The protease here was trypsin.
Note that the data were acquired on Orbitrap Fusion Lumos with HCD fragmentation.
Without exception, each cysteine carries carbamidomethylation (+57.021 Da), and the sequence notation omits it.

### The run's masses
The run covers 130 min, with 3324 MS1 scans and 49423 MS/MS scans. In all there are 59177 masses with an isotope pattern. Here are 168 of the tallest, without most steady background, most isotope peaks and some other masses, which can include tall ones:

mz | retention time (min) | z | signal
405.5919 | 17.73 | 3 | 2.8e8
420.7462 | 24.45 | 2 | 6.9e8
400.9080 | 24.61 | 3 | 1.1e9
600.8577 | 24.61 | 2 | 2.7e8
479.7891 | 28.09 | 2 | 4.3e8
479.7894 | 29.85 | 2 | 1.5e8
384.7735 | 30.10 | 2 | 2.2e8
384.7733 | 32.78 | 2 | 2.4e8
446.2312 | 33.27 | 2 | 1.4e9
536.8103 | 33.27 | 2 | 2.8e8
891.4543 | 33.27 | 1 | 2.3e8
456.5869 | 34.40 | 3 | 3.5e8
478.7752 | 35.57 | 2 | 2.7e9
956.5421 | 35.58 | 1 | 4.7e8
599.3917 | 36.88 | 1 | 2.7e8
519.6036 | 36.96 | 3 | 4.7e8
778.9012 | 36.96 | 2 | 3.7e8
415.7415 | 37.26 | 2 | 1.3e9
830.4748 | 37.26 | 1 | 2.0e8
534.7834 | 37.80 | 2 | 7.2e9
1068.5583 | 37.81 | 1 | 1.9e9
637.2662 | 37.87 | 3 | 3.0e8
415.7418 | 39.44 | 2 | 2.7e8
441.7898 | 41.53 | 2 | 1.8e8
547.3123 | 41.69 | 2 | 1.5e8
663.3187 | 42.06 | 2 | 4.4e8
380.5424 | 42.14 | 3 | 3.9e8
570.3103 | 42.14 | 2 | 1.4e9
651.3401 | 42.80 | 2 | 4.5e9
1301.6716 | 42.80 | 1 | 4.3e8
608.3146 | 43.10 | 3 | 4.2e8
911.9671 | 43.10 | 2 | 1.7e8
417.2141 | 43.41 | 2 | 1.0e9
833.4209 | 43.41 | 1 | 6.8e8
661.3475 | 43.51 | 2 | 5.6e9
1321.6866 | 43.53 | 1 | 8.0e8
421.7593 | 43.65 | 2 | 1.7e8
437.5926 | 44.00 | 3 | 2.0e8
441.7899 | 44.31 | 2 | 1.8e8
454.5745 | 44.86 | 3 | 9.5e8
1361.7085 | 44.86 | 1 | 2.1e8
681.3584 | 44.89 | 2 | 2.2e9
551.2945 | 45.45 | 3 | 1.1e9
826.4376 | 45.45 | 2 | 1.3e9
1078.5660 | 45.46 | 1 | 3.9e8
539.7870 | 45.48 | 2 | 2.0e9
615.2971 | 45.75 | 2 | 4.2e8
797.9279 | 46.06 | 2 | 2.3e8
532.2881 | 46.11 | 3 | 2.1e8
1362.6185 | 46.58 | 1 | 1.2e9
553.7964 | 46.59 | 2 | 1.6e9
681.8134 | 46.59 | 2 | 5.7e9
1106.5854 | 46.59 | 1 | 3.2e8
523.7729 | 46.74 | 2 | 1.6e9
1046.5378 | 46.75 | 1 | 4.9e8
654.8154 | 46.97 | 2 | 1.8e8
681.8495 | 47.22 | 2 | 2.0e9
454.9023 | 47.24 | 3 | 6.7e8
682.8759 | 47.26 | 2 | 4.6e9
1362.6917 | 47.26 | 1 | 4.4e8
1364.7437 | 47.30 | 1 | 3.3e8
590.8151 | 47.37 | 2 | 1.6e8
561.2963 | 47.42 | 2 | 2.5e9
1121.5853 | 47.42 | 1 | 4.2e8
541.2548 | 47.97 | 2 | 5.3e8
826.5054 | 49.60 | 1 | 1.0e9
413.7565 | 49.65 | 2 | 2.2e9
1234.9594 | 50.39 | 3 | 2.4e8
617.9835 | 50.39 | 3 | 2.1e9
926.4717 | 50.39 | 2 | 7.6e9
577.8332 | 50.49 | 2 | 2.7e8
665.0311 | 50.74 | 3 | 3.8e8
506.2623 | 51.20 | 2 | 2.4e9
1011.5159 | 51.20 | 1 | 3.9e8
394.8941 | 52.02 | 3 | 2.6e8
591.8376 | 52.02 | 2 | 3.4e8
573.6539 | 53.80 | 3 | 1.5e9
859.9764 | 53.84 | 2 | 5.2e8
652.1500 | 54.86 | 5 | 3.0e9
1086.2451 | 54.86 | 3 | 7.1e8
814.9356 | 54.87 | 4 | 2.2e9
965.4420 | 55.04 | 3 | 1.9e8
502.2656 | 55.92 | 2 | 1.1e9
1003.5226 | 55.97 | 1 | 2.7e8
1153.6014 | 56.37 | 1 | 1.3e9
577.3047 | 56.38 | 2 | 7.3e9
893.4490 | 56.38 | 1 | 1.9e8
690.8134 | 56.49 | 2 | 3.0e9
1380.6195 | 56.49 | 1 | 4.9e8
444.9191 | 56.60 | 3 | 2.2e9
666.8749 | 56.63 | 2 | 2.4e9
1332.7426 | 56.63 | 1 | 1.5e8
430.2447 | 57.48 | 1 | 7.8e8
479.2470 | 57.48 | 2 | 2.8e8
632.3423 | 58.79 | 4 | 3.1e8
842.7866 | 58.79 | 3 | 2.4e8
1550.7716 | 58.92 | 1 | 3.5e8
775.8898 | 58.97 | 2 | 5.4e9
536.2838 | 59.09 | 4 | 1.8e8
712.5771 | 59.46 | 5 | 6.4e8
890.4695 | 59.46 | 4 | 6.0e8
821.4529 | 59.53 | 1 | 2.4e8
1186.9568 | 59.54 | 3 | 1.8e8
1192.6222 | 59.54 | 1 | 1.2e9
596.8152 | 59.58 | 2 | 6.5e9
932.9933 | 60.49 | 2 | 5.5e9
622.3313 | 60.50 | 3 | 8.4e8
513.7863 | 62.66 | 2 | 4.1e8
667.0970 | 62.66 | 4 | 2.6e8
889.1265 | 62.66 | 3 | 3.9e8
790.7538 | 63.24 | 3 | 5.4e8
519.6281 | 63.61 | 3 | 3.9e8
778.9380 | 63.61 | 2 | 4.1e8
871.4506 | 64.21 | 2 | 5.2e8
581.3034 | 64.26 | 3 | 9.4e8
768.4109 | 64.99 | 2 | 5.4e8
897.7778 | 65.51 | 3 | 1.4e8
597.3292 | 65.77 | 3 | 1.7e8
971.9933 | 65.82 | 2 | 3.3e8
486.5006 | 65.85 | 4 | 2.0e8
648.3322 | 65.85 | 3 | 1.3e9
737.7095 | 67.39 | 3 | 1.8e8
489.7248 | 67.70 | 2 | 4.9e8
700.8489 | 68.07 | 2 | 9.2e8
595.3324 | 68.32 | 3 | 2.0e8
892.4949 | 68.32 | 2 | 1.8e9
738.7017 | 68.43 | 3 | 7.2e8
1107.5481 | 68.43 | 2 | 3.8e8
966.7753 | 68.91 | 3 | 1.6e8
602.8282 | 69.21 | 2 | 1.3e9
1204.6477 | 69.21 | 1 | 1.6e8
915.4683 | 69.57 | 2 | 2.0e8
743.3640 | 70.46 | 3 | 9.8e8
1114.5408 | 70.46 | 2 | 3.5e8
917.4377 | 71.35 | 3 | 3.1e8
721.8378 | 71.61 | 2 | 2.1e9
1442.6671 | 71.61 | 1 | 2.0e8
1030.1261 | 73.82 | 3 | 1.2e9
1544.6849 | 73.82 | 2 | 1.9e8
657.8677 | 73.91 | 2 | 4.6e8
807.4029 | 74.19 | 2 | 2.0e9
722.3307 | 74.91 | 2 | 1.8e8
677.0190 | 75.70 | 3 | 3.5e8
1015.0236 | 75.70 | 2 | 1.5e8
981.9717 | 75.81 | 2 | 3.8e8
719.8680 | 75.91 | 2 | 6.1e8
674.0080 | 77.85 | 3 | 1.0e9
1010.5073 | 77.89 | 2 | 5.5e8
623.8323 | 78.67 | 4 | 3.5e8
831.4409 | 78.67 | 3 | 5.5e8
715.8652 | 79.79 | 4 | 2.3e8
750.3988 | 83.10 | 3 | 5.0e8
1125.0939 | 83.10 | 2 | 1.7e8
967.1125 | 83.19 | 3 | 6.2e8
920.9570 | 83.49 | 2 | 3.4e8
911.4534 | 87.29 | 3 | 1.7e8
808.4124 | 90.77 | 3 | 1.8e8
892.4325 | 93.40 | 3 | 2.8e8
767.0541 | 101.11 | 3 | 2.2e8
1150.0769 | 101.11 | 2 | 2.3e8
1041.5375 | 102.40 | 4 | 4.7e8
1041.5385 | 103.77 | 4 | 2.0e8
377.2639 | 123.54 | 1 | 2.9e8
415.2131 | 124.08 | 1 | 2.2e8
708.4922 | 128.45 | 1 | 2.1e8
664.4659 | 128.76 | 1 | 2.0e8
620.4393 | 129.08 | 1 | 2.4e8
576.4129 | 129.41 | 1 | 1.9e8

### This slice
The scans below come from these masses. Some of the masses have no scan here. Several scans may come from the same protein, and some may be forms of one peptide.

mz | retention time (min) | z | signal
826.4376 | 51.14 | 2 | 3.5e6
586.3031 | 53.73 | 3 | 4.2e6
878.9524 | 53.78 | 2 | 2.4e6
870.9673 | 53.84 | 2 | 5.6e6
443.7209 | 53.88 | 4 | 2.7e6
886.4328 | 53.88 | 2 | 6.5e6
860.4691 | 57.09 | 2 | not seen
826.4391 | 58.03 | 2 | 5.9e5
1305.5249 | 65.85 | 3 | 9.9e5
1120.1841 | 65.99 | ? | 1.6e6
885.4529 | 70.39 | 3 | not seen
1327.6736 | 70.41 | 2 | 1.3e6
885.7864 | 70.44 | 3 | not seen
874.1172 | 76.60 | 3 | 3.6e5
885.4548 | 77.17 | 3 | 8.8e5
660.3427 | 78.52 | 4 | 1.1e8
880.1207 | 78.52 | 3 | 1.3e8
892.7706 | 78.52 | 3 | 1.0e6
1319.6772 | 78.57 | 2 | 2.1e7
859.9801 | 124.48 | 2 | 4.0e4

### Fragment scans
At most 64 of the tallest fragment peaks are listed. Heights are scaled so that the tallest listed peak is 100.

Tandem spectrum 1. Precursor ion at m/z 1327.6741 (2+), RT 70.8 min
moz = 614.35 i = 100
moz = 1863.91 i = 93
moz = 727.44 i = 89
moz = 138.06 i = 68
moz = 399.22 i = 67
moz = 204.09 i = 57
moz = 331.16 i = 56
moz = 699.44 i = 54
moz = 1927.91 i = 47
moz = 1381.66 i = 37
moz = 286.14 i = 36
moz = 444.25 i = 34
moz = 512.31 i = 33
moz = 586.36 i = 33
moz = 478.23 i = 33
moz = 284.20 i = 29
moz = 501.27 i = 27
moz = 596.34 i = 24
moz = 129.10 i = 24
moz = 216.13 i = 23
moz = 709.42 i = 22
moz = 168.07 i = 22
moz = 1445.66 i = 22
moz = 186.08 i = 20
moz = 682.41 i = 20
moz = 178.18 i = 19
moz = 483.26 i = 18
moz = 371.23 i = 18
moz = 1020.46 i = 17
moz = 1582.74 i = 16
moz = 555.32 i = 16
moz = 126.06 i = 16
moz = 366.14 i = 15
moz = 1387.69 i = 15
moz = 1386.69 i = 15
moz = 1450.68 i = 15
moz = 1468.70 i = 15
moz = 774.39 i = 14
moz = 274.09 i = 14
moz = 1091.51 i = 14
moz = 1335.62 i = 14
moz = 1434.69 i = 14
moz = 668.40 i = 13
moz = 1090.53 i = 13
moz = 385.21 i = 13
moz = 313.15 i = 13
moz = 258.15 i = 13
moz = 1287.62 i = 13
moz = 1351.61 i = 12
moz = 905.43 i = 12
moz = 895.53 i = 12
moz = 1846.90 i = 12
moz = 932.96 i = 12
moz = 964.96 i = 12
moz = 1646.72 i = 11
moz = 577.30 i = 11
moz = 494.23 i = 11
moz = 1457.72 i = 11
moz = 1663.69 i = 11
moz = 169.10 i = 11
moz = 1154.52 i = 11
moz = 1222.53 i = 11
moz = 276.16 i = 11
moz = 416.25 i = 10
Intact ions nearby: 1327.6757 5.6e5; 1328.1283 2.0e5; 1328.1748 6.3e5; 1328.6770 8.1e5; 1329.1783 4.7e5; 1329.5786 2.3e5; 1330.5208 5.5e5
Peak assignments: 276.16 = y2; 478.23 = y4; 577.30 = y5; 1154.52 = y10; 1445.66 = y13; 1927.91 = y18; 216.13 = b2; 331.16 = b3; 444.25 = b4; 501.27 = b5; 614.35 = b6; 727.44 = b7; 895.53 = b9; 129.10 = y1-H2O; 258.15 = y2-H2O; 1090.53 = y10-CH4SO; 1381.66 = y13-CH4SO; 1468.70 = y14-CH4SO; 1582.74 = y15-CH4SO; 1863.91 = y18-CH4SO; 313.15 = b3-H2O; 483.26 = b5-H2O; 596.34 = b6-H2O; 709.42 = b7-H2O; 416.25 = a4; 586.36 = a6; 699.44 = a7; 284.20 = IGL internal; 286.14 = DIG internal; 399.22 = DIGL internal
Peptide call: SKDIGLIPAINSPGHM[+15.9949]DAMLVAMEK [likely] or SKDIGLIPAINSPGHMDAM[+15.9949]LVAMEK [unlikely]
The site of the modification is ambiguous.

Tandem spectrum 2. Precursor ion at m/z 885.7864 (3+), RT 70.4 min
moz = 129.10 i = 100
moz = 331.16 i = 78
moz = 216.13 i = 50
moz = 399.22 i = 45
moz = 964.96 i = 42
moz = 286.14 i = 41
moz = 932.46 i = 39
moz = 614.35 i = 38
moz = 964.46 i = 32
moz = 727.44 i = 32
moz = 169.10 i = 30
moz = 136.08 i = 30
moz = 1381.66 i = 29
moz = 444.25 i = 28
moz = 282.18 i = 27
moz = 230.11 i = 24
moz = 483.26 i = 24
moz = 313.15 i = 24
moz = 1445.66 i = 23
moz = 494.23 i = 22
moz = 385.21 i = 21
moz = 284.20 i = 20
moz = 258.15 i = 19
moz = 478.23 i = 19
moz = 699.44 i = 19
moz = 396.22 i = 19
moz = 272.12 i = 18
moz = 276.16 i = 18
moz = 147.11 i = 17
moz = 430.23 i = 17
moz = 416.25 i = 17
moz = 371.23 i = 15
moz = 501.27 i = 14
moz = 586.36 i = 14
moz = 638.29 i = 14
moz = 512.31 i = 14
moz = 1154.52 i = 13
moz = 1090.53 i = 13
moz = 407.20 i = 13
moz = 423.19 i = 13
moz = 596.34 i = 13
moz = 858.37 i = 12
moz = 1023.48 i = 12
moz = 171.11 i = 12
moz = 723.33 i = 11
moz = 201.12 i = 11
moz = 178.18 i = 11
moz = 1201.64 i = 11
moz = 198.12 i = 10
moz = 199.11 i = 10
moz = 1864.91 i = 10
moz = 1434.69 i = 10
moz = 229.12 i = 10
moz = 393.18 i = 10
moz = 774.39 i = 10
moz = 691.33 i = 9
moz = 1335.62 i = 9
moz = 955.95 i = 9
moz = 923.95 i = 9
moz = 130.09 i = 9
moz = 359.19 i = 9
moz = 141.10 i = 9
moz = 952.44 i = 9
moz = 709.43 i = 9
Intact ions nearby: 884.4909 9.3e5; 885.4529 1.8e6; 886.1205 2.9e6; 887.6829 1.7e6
Peak assignments: 147.11 = y1; 276.16 = y2; 407.20 = y3; 478.23 = y4; 1023.48 = y9; 1154.52 = y10; 1445.66 = y13; 723.33 = y13²⁺; 964.46 = y18²⁺; 216.13 = b2; 331.16 = b3; 444.25 = b4; 501.27 = b5; 614.35 = b6; 727.44 = b7; 129.10 = y1-H2O; 130.09 = y1-NH3; 258.15 = y2-H2O; 1090.53 = y10-CH4SO; 1381.66 = y13-CH4SO; 691.33 = y13-CH4SO²⁺; 932.46 = y18-CH4SO²⁺; 955.95 = y18-NH3²⁺; 198.12 = b2-H2O; 199.11 = b2-NH3; 313.15 = b3-H2O; 483.26 = b5-H2O; 596.34 = b6-H2O; 709.43 = b7-H2O; 416.25 = a4; 586.36 = a6; 699.44 = a7; 282.18 = IPA internal; 284.20 = IGL internal; 286.14 = DIG internal; 396.22 = PAIN internal; 399.22 = DIGL internal; 964.96 = y18²⁺ 13C
Peptide call: SKDIGLIPAINSPGHMDAM[+15.9949]LVAMEK via the M+1 peak [probable] or SKDIGLIPAINSPGHMDAMLVAM[+15.9949]EK via the M+1 peak [unlikely]
The site of the modification is ambiguous.

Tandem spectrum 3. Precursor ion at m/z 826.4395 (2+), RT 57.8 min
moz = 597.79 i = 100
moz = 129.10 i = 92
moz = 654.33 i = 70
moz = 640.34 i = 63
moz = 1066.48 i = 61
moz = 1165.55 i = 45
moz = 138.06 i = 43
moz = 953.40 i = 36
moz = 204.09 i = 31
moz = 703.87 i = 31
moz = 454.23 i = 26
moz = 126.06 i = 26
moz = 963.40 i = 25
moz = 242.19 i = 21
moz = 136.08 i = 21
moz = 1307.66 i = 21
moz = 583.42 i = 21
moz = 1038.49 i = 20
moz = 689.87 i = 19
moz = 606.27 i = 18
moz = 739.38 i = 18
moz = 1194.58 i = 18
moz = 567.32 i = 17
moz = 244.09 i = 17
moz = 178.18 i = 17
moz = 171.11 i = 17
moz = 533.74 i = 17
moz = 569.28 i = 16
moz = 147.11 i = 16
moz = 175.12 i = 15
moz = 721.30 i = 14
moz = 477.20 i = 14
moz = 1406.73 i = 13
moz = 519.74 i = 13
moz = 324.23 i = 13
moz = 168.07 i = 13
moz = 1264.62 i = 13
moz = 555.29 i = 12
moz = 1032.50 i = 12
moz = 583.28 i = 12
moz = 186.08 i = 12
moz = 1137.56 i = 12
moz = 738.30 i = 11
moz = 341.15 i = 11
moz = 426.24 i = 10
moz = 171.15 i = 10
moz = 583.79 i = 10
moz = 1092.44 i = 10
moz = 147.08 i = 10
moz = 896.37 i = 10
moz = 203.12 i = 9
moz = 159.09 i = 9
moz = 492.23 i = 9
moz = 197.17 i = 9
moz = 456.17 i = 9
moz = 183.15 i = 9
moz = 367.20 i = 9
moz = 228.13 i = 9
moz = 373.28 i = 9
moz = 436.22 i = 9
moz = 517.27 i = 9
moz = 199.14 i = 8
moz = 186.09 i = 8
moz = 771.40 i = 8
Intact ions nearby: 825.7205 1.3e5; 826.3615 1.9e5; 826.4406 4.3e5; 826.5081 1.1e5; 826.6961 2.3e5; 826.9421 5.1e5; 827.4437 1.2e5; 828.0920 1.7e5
Peak assignments: 147.08 = y2; 242.19 = b2; 1137.56 = b11; 569.28 = b11²⁺; 1194.58 = b12; 597.79 = b12²⁺; 1307.66 = b13; 654.33 = b13²⁺; 1406.73 = b14; 703.87 = b14²⁺; 228.13 = y3-H2O; 583.79 = y13-H2O²⁺
Peptide call: KLPETGTHDSAGLVVAG [probable]

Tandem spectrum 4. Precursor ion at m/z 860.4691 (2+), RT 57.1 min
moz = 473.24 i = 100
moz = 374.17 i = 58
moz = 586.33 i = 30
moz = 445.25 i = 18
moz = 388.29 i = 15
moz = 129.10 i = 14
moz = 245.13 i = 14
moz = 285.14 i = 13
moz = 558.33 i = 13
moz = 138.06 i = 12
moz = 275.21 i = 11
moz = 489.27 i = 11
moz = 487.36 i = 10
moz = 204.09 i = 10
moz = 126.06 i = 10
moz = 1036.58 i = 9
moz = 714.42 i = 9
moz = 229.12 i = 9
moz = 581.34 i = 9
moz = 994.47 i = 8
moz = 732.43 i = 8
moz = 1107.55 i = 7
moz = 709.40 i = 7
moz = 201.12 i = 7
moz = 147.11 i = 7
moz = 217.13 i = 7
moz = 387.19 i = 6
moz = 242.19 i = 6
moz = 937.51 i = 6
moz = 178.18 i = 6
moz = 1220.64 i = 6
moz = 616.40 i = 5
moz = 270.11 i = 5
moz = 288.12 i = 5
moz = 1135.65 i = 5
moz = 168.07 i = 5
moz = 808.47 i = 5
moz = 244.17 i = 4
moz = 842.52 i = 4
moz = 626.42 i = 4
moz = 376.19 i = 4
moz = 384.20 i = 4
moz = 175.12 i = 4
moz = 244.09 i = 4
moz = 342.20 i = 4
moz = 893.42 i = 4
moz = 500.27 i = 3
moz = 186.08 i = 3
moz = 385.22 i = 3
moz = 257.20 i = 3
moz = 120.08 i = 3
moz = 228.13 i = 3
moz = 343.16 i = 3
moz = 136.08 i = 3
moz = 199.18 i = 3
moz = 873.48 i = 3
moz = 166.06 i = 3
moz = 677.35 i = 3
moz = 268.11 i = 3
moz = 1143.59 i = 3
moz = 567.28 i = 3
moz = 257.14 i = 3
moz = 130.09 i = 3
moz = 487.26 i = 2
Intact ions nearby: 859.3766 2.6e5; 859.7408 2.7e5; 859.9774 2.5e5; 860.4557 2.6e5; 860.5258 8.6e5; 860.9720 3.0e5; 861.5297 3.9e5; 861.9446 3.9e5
Peak assignments: 147.11 = y1; 385.22 = y3; 581.34 = y5; 709.40 = y7; 808.47 = y8; 937.51 = y9; 1036.58 = y10; 1135.65 = y11; 229.12 = b2; 342.20 = b3; 129.10 = y1-H2O; 130.09 = y1-NH3; 567.28 = b5-H2O; 201.12 = a2
Peptide call: EVIN[+0.9840]QVVEVGAPVTHK [possible] or EVINQ[+0.9840]VVEVGAPVTHK [unlikely]
The site of the modification is ambiguous.

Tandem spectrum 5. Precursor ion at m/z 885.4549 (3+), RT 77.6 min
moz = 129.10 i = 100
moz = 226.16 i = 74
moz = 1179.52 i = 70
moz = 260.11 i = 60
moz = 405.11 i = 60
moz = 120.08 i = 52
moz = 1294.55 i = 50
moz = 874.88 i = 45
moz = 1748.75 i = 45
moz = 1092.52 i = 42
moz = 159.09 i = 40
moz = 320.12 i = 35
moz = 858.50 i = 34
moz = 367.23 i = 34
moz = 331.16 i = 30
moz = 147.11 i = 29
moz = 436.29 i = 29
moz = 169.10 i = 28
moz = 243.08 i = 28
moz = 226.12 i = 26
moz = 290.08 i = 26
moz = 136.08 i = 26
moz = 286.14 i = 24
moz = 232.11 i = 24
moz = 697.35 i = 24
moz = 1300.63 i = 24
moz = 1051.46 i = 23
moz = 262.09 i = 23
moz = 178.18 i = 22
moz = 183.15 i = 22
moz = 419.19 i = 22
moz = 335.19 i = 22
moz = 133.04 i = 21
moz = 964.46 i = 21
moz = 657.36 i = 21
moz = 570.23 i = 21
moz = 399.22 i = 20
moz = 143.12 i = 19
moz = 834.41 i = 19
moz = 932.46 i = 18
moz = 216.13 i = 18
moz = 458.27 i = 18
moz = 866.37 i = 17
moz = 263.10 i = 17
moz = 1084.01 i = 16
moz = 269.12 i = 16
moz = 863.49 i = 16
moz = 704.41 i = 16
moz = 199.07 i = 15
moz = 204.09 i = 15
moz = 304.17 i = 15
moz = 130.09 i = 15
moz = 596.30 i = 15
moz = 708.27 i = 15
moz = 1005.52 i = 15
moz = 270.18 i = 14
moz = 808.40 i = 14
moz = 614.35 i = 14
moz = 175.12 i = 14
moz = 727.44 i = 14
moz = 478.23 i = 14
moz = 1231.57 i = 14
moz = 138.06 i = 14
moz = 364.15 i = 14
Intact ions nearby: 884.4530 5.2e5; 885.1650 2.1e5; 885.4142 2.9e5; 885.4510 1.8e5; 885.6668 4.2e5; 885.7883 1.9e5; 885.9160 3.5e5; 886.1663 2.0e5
Peak assignments: 147.11 = y1; 478.23 = y4; 964.46 = y18²⁺; 216.13 = b2; 331.16 = b3; 614.35 = b6; 727.44 = b7; 129.10 = y1-H2O; 130.09 = y1-NH3; 932.46 = y18-CH4SO²⁺
Peptide call: SKDIGLIPAINSPGHMDAM[+15.9949]LVAMEK [possible] or SKDIGLIPAINSPGHM[+15.9949]DAMLVAMEK [possible]
The site of the modification is ambiguous.

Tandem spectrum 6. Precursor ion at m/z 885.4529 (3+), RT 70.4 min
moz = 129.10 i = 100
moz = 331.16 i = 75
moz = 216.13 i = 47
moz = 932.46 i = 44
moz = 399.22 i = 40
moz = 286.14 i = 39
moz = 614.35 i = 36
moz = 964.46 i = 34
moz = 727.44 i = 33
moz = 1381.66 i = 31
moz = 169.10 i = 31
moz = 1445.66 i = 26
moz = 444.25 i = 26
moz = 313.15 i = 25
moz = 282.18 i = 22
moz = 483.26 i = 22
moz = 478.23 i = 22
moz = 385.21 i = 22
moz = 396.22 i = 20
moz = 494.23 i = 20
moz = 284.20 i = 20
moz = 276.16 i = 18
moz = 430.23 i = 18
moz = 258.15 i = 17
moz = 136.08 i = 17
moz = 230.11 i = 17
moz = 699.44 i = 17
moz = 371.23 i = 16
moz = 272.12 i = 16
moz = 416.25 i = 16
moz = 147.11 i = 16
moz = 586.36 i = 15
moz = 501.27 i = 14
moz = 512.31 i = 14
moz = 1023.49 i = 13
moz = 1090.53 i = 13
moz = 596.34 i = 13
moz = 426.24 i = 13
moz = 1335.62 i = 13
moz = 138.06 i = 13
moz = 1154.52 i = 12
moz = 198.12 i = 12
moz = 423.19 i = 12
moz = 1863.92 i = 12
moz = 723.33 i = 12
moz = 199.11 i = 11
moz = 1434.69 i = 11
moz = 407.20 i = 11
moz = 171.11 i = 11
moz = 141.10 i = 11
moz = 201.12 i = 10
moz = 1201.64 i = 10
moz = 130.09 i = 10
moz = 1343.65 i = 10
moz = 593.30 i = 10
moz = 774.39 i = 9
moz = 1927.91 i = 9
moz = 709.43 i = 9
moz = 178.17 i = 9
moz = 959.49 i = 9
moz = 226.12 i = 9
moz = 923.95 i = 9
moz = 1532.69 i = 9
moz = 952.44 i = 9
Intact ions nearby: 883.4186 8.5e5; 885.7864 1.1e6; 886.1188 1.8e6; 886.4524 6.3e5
Peak assignments: 147.11 = y1; 276.16 = y2; 423.19 = y3; 494.23 = y4; 593.30 = y5; 1023.49 = y9; 1154.52 = y10; 1445.66 = y13; 723.33 = y13²⁺; 1532.69 = y14; 1927.91 = y18; 964.46 = y18²⁺; 216.13 = b2; 331.16 = b3; 444.25 = b4; 501.27 = b5; 614.35 = b6; 727.44 = b7; 129.10 = y1-H2O; 130.09 = y1-NH3; 258.15 = y2-H2O; 430.23 = y4-CH4SO; 959.49 = y9-CH4SO; 1090.53 = y10-CH4SO; 1381.66 = y13-CH4SO; 1863.92 = y18-CH4SO; 932.46 = y18-CH4SO²⁺; 198.12 = b2-H2O; 199.11 = b2-NH3; 313.15 = b3-H2O; 426.24 = b4-H2O; 483.26 = b5-H2O; 596.34 = b6-H2O; 709.43 = b7-H2O; 416.25 = a4; 586.36 = a6; 699.44 = a7; 141.10 = PA-CO internal; 169.10 = PA internal; 171.11 = IG internal; 282.18 = IPA internal; 284.20 = IGL internal; 286.14 = DIG internal; 396.22 = PAIN internal; 399.22 = DIGL internal
Peptide call: SKDIGLIPAINSPGHMDAMLVAM[+15.9949]EK [likely] or SKDIGLIPAINSPGHMDAM[+15.9949]LVAMEK [unlikely]
The site of the modification is ambiguous.

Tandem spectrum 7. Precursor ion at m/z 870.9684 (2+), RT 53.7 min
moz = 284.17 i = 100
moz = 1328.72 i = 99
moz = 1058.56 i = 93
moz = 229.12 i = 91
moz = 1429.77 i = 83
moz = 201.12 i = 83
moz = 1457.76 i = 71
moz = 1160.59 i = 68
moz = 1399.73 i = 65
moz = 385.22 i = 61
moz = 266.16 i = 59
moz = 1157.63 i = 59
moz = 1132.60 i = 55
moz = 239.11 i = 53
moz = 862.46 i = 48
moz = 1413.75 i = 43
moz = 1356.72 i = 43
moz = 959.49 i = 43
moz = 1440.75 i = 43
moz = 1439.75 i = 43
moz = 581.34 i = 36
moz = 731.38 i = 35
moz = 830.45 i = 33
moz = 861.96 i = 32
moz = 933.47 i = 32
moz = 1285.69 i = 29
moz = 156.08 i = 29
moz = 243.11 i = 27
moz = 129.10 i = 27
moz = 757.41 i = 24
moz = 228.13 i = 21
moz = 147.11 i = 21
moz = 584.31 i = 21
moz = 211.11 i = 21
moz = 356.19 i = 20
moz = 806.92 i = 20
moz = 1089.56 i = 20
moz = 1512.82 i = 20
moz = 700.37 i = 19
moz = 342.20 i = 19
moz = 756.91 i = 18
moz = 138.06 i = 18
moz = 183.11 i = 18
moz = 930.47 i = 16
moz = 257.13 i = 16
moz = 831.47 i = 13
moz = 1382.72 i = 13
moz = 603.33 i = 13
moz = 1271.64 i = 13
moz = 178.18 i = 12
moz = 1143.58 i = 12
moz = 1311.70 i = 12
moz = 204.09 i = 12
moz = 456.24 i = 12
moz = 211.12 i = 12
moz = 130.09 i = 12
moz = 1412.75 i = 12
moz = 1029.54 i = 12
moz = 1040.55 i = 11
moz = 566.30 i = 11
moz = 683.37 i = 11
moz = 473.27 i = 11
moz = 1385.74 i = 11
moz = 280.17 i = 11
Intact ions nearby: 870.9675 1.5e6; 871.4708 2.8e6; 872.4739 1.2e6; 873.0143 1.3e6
Peak assignments: 147.11 = y1; 284.17 = y2; 385.22 = y3; 581.34 = y5; 959.49 = y9; 1058.56 = y10; 1157.63 = y11; 1285.69 = y12; 1399.73 = y13; 700.37 = y13²⁺; 1512.82 = y14; 756.91 = y14²⁺; 229.12 = b2; 342.20 = b3; 456.24 = b4; 584.31 = b5; 683.37 = b6; 933.47 = b8; 1089.56 = b10; 1160.59 = b11; 1356.72 = b13; 1457.76 = b14; 129.10 = y1-H2O; 130.09 = y1-NH3; 266.16 = y2-H2O; 1040.55 = y10-H2O; 1382.72 = y13-NH3; 211.11 = b2-H2O; 566.30 = b5-H2O; 1143.58 = b11-NH3; 1439.75 = b14-H2O; 201.12 = a2; 1132.60 = a11; 1328.72 = a13; 1429.77 = a14; 861.96 = parent-H2O²⁺; 862.46 = parent-NH3²⁺; 211.12 = TH-CO internal; 228.13 = IN internal; 239.11 = TH internal; 243.11 = NQ internal; 356.19 = INQ internal; 757.41 = y14²⁺ 13C; 1440.75 = b14-H2O 13C
Peptide call: EVINQVVEVGAPVTHK, carrying a sodium ion in place of a proton (+21.982 Da) at an undetermined site [probable]

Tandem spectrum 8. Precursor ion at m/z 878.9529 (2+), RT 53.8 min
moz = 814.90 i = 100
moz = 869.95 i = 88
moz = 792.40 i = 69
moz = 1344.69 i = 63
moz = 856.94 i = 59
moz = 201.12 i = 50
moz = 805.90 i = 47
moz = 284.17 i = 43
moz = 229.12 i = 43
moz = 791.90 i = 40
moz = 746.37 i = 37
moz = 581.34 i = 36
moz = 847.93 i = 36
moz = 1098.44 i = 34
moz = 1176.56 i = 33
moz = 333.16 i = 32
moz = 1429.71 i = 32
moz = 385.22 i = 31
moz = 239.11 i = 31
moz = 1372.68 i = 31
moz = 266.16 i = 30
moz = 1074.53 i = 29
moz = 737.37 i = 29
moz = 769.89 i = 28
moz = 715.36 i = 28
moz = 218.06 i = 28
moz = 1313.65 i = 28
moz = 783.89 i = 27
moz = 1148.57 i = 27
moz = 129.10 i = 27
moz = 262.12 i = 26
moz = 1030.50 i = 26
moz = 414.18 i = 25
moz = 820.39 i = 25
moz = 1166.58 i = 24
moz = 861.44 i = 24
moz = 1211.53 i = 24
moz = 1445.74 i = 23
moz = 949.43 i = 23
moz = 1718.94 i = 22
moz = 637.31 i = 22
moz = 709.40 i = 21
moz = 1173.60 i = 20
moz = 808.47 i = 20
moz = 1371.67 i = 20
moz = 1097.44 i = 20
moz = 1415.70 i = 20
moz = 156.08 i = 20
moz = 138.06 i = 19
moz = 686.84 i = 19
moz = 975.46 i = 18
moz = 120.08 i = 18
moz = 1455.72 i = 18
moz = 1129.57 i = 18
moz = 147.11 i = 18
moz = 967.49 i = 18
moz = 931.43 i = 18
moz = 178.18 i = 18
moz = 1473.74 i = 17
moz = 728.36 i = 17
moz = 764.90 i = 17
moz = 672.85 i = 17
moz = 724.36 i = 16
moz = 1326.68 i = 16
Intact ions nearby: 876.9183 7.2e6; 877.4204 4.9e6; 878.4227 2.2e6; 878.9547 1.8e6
Relative to scan 7, this peptide measures about 15.97 Da heavier. The peaks in common include scan 7's b2, y1, y2, y3 and y5. Moved by the same mass: scan 7's b8 to 949.43, b11 to 1176.56, b13 to 1372.68, b14 to 1473.74, y9 to 975.46.
Peak assignments: 147.11 = y1; 284.17 = y2; 385.22 = y3; 581.34 = y5; 709.40 = y7; 808.47 = y8; 975.46 = y9; 1074.53 = y10; 1173.60 = y11; 1415.70 = y13; 764.90 = y14²⁺; 229.12 = b2; 949.43 = b8; 1176.56 = b11; 1372.68 = b13; 1473.74 = b14; 805.90 = b15²⁺; 129.10 = y1-H2O; 266.16 = y2-H2O; 931.43 = b8-H2O; 1030.50 = b9-H2O; 1455.72 = b14-H2O; 201.12 = a2; 1148.57 = a11; 1344.69 = a13; 1445.74 = a14; 869.95 = parent-H2O²⁺
Peptide call: EVINQVVEVGAPVTHK with a calcium ion in place of two protons (+37.947 Da) (unlocalised) [probable]

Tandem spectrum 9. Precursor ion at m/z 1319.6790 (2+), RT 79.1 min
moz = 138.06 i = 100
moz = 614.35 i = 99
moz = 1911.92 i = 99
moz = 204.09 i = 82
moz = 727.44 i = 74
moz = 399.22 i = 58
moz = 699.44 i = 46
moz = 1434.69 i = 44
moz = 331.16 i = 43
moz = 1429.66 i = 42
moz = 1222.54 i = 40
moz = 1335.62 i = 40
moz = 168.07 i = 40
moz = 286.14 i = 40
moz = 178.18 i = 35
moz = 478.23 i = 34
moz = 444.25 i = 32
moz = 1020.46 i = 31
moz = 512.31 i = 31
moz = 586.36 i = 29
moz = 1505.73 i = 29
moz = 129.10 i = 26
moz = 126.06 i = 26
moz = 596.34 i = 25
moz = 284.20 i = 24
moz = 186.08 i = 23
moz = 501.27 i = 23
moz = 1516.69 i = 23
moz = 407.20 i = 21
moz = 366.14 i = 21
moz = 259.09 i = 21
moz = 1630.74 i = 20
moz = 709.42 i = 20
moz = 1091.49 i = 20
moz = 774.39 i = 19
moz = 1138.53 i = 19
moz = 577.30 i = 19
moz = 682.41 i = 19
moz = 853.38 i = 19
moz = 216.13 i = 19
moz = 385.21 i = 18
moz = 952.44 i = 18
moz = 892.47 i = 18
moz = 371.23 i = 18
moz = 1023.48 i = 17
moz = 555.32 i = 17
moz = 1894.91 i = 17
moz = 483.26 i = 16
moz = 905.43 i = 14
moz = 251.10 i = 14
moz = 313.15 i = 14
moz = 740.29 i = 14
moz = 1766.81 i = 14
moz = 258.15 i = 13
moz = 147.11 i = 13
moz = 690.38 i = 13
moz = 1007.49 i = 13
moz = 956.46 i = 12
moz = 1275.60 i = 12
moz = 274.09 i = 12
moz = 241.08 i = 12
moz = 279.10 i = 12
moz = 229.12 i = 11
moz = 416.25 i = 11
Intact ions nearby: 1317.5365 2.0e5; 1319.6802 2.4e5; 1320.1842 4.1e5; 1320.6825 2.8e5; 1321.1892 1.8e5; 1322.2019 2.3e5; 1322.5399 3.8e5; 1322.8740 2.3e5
Peak assignments: 147.11 = y1; 407.20 = y3; 478.23 = y4; 577.30 = y5; 690.38 = y6; 892.47 = y8; 1007.49 = y9; 1138.53 = y10; 1275.60 = y11; 1429.66 = y13; 1516.69 = y14; 1630.74 = y15; 1911.92 = y18; 956.46 = y18²⁺; 216.13 = b2; 331.16 = b3; 444.25 = b4; 501.27 = b5; 614.35 = b6; 727.44 = b7; 129.10 = y1-H2O; 258.15 = y2-H2O; 313.15 = b3-H2O; 483.26 = b5-H2O; 596.34 = b6-H2O; 709.42 = b7-H2O; 416.25 = a4; 586.36 = a6; 699.44 = a7; 229.12 = DI internal; 284.20 = IGL internal; 286.14 = DIG internal; 399.22 = DIGL internal
Peptide call: SKDIGLIPAINSPGHMDAMLVAMEK [confident]

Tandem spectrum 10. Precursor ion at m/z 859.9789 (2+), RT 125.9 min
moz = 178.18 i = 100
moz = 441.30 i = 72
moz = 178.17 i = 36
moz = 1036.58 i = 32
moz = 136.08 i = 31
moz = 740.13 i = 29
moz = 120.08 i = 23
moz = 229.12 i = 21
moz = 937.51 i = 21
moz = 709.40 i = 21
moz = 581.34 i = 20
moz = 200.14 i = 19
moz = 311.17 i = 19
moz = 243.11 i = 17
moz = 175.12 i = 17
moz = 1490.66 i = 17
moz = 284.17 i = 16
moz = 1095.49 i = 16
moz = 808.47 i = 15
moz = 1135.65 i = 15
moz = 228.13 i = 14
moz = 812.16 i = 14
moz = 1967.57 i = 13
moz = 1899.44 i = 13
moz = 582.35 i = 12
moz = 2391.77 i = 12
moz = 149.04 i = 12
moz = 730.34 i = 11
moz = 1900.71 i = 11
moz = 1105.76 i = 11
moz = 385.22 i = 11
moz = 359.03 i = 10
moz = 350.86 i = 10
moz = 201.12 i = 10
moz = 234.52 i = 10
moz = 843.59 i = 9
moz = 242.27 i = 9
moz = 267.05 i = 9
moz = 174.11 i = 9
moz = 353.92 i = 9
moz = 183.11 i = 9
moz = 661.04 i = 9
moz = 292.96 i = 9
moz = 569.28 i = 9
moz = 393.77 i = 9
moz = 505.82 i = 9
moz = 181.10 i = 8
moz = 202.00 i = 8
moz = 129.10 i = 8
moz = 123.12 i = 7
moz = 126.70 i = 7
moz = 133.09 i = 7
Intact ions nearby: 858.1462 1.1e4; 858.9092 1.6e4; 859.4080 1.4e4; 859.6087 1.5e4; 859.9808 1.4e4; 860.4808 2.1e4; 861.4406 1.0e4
Relative to scan 7, this peptide measures about 21.98 Da lighter. Shared peaks include scan 7's b2, y2, y3 and y5. Moved by the same mass: scan 7's y9 to 937.51, y10 to 1036.58, y11 to 1135.65.
Peak assignments: 284.17 = y2; 385.22 = y3; 581.34 = y5; 709.40 = y7; 808.47 = y8; 937.51 = y9; 1036.58 = y10; 1135.65 = y11; 229.12 = b2; 129.10 = y1-H2O; 201.12 = a2; 228.13 = VGA internal
Peptide call: EVINQVVEVGAPVTHK [confident]

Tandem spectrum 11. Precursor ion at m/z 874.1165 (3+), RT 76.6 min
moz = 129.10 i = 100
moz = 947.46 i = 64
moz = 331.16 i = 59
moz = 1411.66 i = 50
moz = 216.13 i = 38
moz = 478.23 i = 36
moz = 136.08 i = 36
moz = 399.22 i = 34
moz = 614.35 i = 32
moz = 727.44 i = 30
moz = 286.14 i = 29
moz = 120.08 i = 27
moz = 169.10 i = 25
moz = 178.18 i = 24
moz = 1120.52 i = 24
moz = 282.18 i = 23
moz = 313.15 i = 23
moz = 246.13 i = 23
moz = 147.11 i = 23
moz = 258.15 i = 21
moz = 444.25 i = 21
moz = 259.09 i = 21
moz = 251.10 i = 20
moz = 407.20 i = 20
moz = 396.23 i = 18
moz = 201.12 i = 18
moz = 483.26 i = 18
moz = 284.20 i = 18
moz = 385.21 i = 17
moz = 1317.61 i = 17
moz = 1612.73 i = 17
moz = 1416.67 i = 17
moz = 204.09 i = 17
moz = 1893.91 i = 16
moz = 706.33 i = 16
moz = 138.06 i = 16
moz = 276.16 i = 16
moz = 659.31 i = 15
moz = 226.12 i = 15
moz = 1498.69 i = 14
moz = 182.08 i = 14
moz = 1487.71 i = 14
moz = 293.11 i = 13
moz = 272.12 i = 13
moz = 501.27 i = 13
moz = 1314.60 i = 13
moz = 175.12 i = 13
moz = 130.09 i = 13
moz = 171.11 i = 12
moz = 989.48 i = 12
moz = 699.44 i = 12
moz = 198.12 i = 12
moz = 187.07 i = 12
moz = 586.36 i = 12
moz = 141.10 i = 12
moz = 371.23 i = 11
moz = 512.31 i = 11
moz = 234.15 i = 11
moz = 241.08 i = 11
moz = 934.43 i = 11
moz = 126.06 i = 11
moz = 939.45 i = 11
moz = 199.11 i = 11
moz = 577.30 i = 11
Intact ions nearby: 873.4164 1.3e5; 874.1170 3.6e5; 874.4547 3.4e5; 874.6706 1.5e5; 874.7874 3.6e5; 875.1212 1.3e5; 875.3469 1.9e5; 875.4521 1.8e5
Against scan 9, the neutral mass is about 18.02 Da lighter. Shared peaks include scan 9's b4, b5, b6, b7, y1, y3, y4 and y5. Moved by the same mass: that scan's y9 to 989.48, y10 to 1120.52, y13 to 1411.66, y14 to 1498.69, y15 to 1612.73.
Peak assignments: 147.11 = y1; 276.16 = y2; 407.20 = y3; 478.23 = y4; 577.30 = y5; 989.48 = y9; 1120.52 = y10; 1314.60 = y12; 1411.66 = y13; 706.33 = y13²⁺; 1498.69 = y14; 1612.73 = y15; 1893.91 = y18; 947.46 = y18²⁺; 216.13 = b2; 331.16 = b3; 444.25 = b4; 501.27 = b5; 614.35 = b6; 727.44 = b7; 129.10 = y1-H2O; 130.09 = y1-NH3; 258.15 = y2-H2O; 198.12 = b2-H2O; 199.11 = b2-NH3; 313.15 = b3-H2O; 483.26 = b5-H2O; 586.36 = a6; 699.44 = a7; 141.10 = PA-CO internal; 169.10 = PA internal; 171.11 = IG internal; 282.18 = IPA internal; 284.20 = IGL internal; 286.14 = DIG internal; 396.23 = PAIN internal; 399.22 = DIGL internal
Peptide call: SKDIGLIPAINSPGHMD[-18.0106]AMLVAMEK [likely]

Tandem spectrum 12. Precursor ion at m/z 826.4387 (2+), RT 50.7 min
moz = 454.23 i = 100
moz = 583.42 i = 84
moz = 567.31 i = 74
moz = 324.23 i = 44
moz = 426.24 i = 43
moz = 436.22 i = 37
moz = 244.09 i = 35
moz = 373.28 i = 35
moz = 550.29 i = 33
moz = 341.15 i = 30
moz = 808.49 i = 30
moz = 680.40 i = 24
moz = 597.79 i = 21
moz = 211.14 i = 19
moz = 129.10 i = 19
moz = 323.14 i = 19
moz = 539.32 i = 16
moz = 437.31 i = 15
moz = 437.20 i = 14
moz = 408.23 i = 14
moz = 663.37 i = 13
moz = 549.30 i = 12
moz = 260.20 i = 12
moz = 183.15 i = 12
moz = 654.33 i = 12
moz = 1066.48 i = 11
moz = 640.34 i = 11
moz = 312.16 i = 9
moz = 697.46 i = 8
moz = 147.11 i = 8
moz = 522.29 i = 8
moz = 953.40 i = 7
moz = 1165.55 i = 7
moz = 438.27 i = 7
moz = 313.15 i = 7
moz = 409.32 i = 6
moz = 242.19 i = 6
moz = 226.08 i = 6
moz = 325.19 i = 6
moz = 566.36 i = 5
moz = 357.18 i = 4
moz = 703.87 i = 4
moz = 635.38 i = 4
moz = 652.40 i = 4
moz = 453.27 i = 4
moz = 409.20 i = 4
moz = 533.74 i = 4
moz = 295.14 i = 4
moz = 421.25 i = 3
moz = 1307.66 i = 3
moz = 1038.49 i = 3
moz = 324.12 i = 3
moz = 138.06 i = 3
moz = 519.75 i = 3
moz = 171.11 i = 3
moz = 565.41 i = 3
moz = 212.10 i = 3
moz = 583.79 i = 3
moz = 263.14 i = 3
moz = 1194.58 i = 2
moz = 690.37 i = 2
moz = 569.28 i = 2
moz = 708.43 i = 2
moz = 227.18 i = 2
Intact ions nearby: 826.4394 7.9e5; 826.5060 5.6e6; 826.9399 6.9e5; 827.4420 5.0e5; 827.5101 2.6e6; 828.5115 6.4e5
Peak assignments: 242.19 = b2; 569.28 = b11²⁺; 1194.58 = b12; 597.79 = b12²⁺; 1307.66 = b13; 654.33 = b13²⁺; 703.87 = b14²⁺; 583.79 = y13-H2O²⁺
Peptide call: KLPETGTHDSAGLVVAG [possible]

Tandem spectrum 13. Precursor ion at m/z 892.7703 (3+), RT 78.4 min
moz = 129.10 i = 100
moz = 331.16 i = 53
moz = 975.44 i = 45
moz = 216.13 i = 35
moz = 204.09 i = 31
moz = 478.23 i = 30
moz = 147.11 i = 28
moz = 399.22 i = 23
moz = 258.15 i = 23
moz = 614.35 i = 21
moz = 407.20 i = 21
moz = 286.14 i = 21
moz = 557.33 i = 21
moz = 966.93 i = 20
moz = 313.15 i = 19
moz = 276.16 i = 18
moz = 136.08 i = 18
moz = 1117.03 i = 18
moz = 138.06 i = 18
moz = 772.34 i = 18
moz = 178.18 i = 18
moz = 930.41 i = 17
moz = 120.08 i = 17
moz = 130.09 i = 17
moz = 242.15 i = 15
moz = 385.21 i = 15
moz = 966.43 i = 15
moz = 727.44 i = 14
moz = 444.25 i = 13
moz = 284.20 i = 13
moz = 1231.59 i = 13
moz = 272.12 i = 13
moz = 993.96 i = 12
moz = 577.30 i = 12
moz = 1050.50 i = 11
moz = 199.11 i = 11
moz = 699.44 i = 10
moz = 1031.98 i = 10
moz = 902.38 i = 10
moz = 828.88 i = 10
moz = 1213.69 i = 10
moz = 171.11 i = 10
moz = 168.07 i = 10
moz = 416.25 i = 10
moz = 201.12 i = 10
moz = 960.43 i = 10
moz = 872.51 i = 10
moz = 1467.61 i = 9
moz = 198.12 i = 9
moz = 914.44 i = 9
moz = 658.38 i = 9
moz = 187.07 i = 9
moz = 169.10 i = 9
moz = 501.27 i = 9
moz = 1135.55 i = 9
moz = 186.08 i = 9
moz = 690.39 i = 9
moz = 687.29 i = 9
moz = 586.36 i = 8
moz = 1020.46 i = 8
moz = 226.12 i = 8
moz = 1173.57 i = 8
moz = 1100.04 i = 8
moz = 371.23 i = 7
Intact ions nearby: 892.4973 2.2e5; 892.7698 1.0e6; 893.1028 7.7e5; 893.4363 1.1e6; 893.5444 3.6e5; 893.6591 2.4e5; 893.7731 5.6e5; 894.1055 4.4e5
Against scan 9, this peptide measures about 37.95 Da heavier. Recurring here: that scan's b5, b6, b7, y1, y3, y4, y5 and y6. Shifted by that mass, divided by the ion's charge: that scan's y13 to 1467.61, y18²⁺ to 975.44.
Peak assignments: 147.11 = y1; 276.16 = y2; 407.20 = y3; 478.23 = y4; 577.30 = y5; 690.39 = y6; 1467.61 = y13; 975.44 = y18²⁺; 1031.98 = y19²⁺; 1117.03 = y21²⁺; 1173.57 = y22²⁺; 216.13 = b2; 331.16 = b3; 444.25 = b4; 501.27 = b5; 614.35 = b6; 727.44 = b7; 993.96 = b19²⁺; 1050.50 = b20²⁺; 1100.04 = b21²⁺; 1135.55 = b22²⁺; 129.10 = y1-H2O; 130.09 = y1-NH3; 258.15 = y2-H2O; 966.43 = y18-H2O²⁺; 966.93 = y18-NH3²⁺; 198.12 = b2-H2O; 199.11 = b2-NH3; 313.15 = b3-H2O; 416.25 = a4; 586.36 = a6; 699.44 = a7; 169.10 = PA internal; 171.11 = IG internal; 284.20 = IGL internal; 286.14 = DIG internal; 399.22 = DIGL internal
Peptide call: SKDIGLIPAINSPGHMDAMLVAMEK + a calcium ion in place of two protons (+37.947 Da) (site open) [probable]

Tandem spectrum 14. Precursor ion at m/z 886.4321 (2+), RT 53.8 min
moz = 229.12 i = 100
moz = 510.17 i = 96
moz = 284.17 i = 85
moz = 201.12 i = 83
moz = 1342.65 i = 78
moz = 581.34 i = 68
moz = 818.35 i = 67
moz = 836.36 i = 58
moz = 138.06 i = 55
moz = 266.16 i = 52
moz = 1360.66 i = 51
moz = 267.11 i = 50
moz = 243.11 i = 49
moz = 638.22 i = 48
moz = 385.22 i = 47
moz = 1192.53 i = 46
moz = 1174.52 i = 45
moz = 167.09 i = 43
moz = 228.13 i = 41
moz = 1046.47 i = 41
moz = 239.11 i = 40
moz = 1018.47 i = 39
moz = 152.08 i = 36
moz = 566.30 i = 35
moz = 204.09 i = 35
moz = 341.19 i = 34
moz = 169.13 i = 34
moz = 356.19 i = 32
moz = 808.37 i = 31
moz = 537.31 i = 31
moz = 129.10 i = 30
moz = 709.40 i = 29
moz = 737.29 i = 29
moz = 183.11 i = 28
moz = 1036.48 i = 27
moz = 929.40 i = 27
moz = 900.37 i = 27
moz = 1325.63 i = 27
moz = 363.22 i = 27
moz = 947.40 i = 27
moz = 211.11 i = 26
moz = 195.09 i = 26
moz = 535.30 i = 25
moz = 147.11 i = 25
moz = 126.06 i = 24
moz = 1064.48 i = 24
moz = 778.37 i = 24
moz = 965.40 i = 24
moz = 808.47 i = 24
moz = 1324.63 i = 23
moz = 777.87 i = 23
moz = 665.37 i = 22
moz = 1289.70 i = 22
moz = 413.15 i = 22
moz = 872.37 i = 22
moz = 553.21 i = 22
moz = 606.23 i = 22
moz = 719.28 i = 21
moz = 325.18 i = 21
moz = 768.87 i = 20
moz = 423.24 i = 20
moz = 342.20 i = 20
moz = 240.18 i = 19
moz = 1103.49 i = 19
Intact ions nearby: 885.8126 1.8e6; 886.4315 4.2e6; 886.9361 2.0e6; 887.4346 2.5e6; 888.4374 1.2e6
Relative to scan 10, the neutral mass is about 52.91 Da heavier. The peaks in common include that scan's b2, y2, y3, y5, y7 and y8.
Peak assignments: 147.11 = y1; 284.17 = y2; 385.22 = y3; 581.34 = y5; 709.40 = y7; 808.47 = y8; 229.12 = b2; 342.20 = b3; 129.10 = y1-H2O; 266.16 = y2-H2O; 211.11 = b2-H2O; 566.30 = b5-H2O; 665.37 = b6-H2O; 201.12 = a2; 228.13 = VGA internal; 356.19 = INQ internal
Peptide call: EVINQVVEVGAPVTHK with an iron(III) ion in place of three protons (+52.911 Da); the site is not settled [probable]

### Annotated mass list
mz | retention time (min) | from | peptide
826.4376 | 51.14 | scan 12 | KLPETGTHDSAGLVVAG (only a guess)
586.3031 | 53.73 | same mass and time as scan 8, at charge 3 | EVINQVVEVGAPVTHK and a calcium ion in place of two protons (+37.947 Da), position not fixed by the fragments
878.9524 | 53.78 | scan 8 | EVINQVVEVGAPVTHK and a calcium ion in place of two protons (+37.947 Da), position not fixed by the fragments
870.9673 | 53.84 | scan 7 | EVINQVVEVGAPVTHK with a sodium ion in place of a proton (+21.982 Da) (unlocalised)
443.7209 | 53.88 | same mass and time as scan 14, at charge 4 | EVINQVVEVGAPVTHK plus an iron(III) ion in place of three protons (+52.911 Da), site not determined
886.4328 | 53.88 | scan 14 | EVINQVVEVGAPVTHK with an iron(III) ion in place of three protons (+52.911 Da); the site is not settled
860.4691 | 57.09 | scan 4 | EVIN[+0.9840]QVVEVGAPVTHK (site uncertain)
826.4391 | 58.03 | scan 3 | KLPETGTHDSAGLVVAG
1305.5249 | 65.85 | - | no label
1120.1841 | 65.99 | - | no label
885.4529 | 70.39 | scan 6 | SKDIGLIPAINSPGHMDAMLVAM[+15.9949]EK (site uncertain)
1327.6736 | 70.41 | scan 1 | SKDIGLIPAINSPGHM[+15.9949]DAMLVAMEK (site uncertain)
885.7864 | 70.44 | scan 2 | SKDIGLIPAINSPGHMDAM[+15.9949]LVAMEK via the M+1 peak (site uncertain)
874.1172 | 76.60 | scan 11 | SKDIGLIPAINSPGHMD[-18.0106]AMLVAMEK (uncertain)
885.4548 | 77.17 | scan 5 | SKDIGLIPAINSPGHMDAM[+15.9949]LVAMEK (site uncertain)
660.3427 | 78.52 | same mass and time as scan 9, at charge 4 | SKDIGLIPAINSPGHMDAMLVAMEK
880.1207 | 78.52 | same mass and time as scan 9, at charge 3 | SKDIGLIPAINSPGHMDAMLVAMEK
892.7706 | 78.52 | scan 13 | SKDIGLIPAINSPGHMDAMLVAMEK + a calcium ion in place of two protons (+37.947 Da) (site open)
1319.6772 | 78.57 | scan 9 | SKDIGLIPAINSPGHMDAMLVAMEK
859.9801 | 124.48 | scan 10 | EVINQVVEVGAPVTHK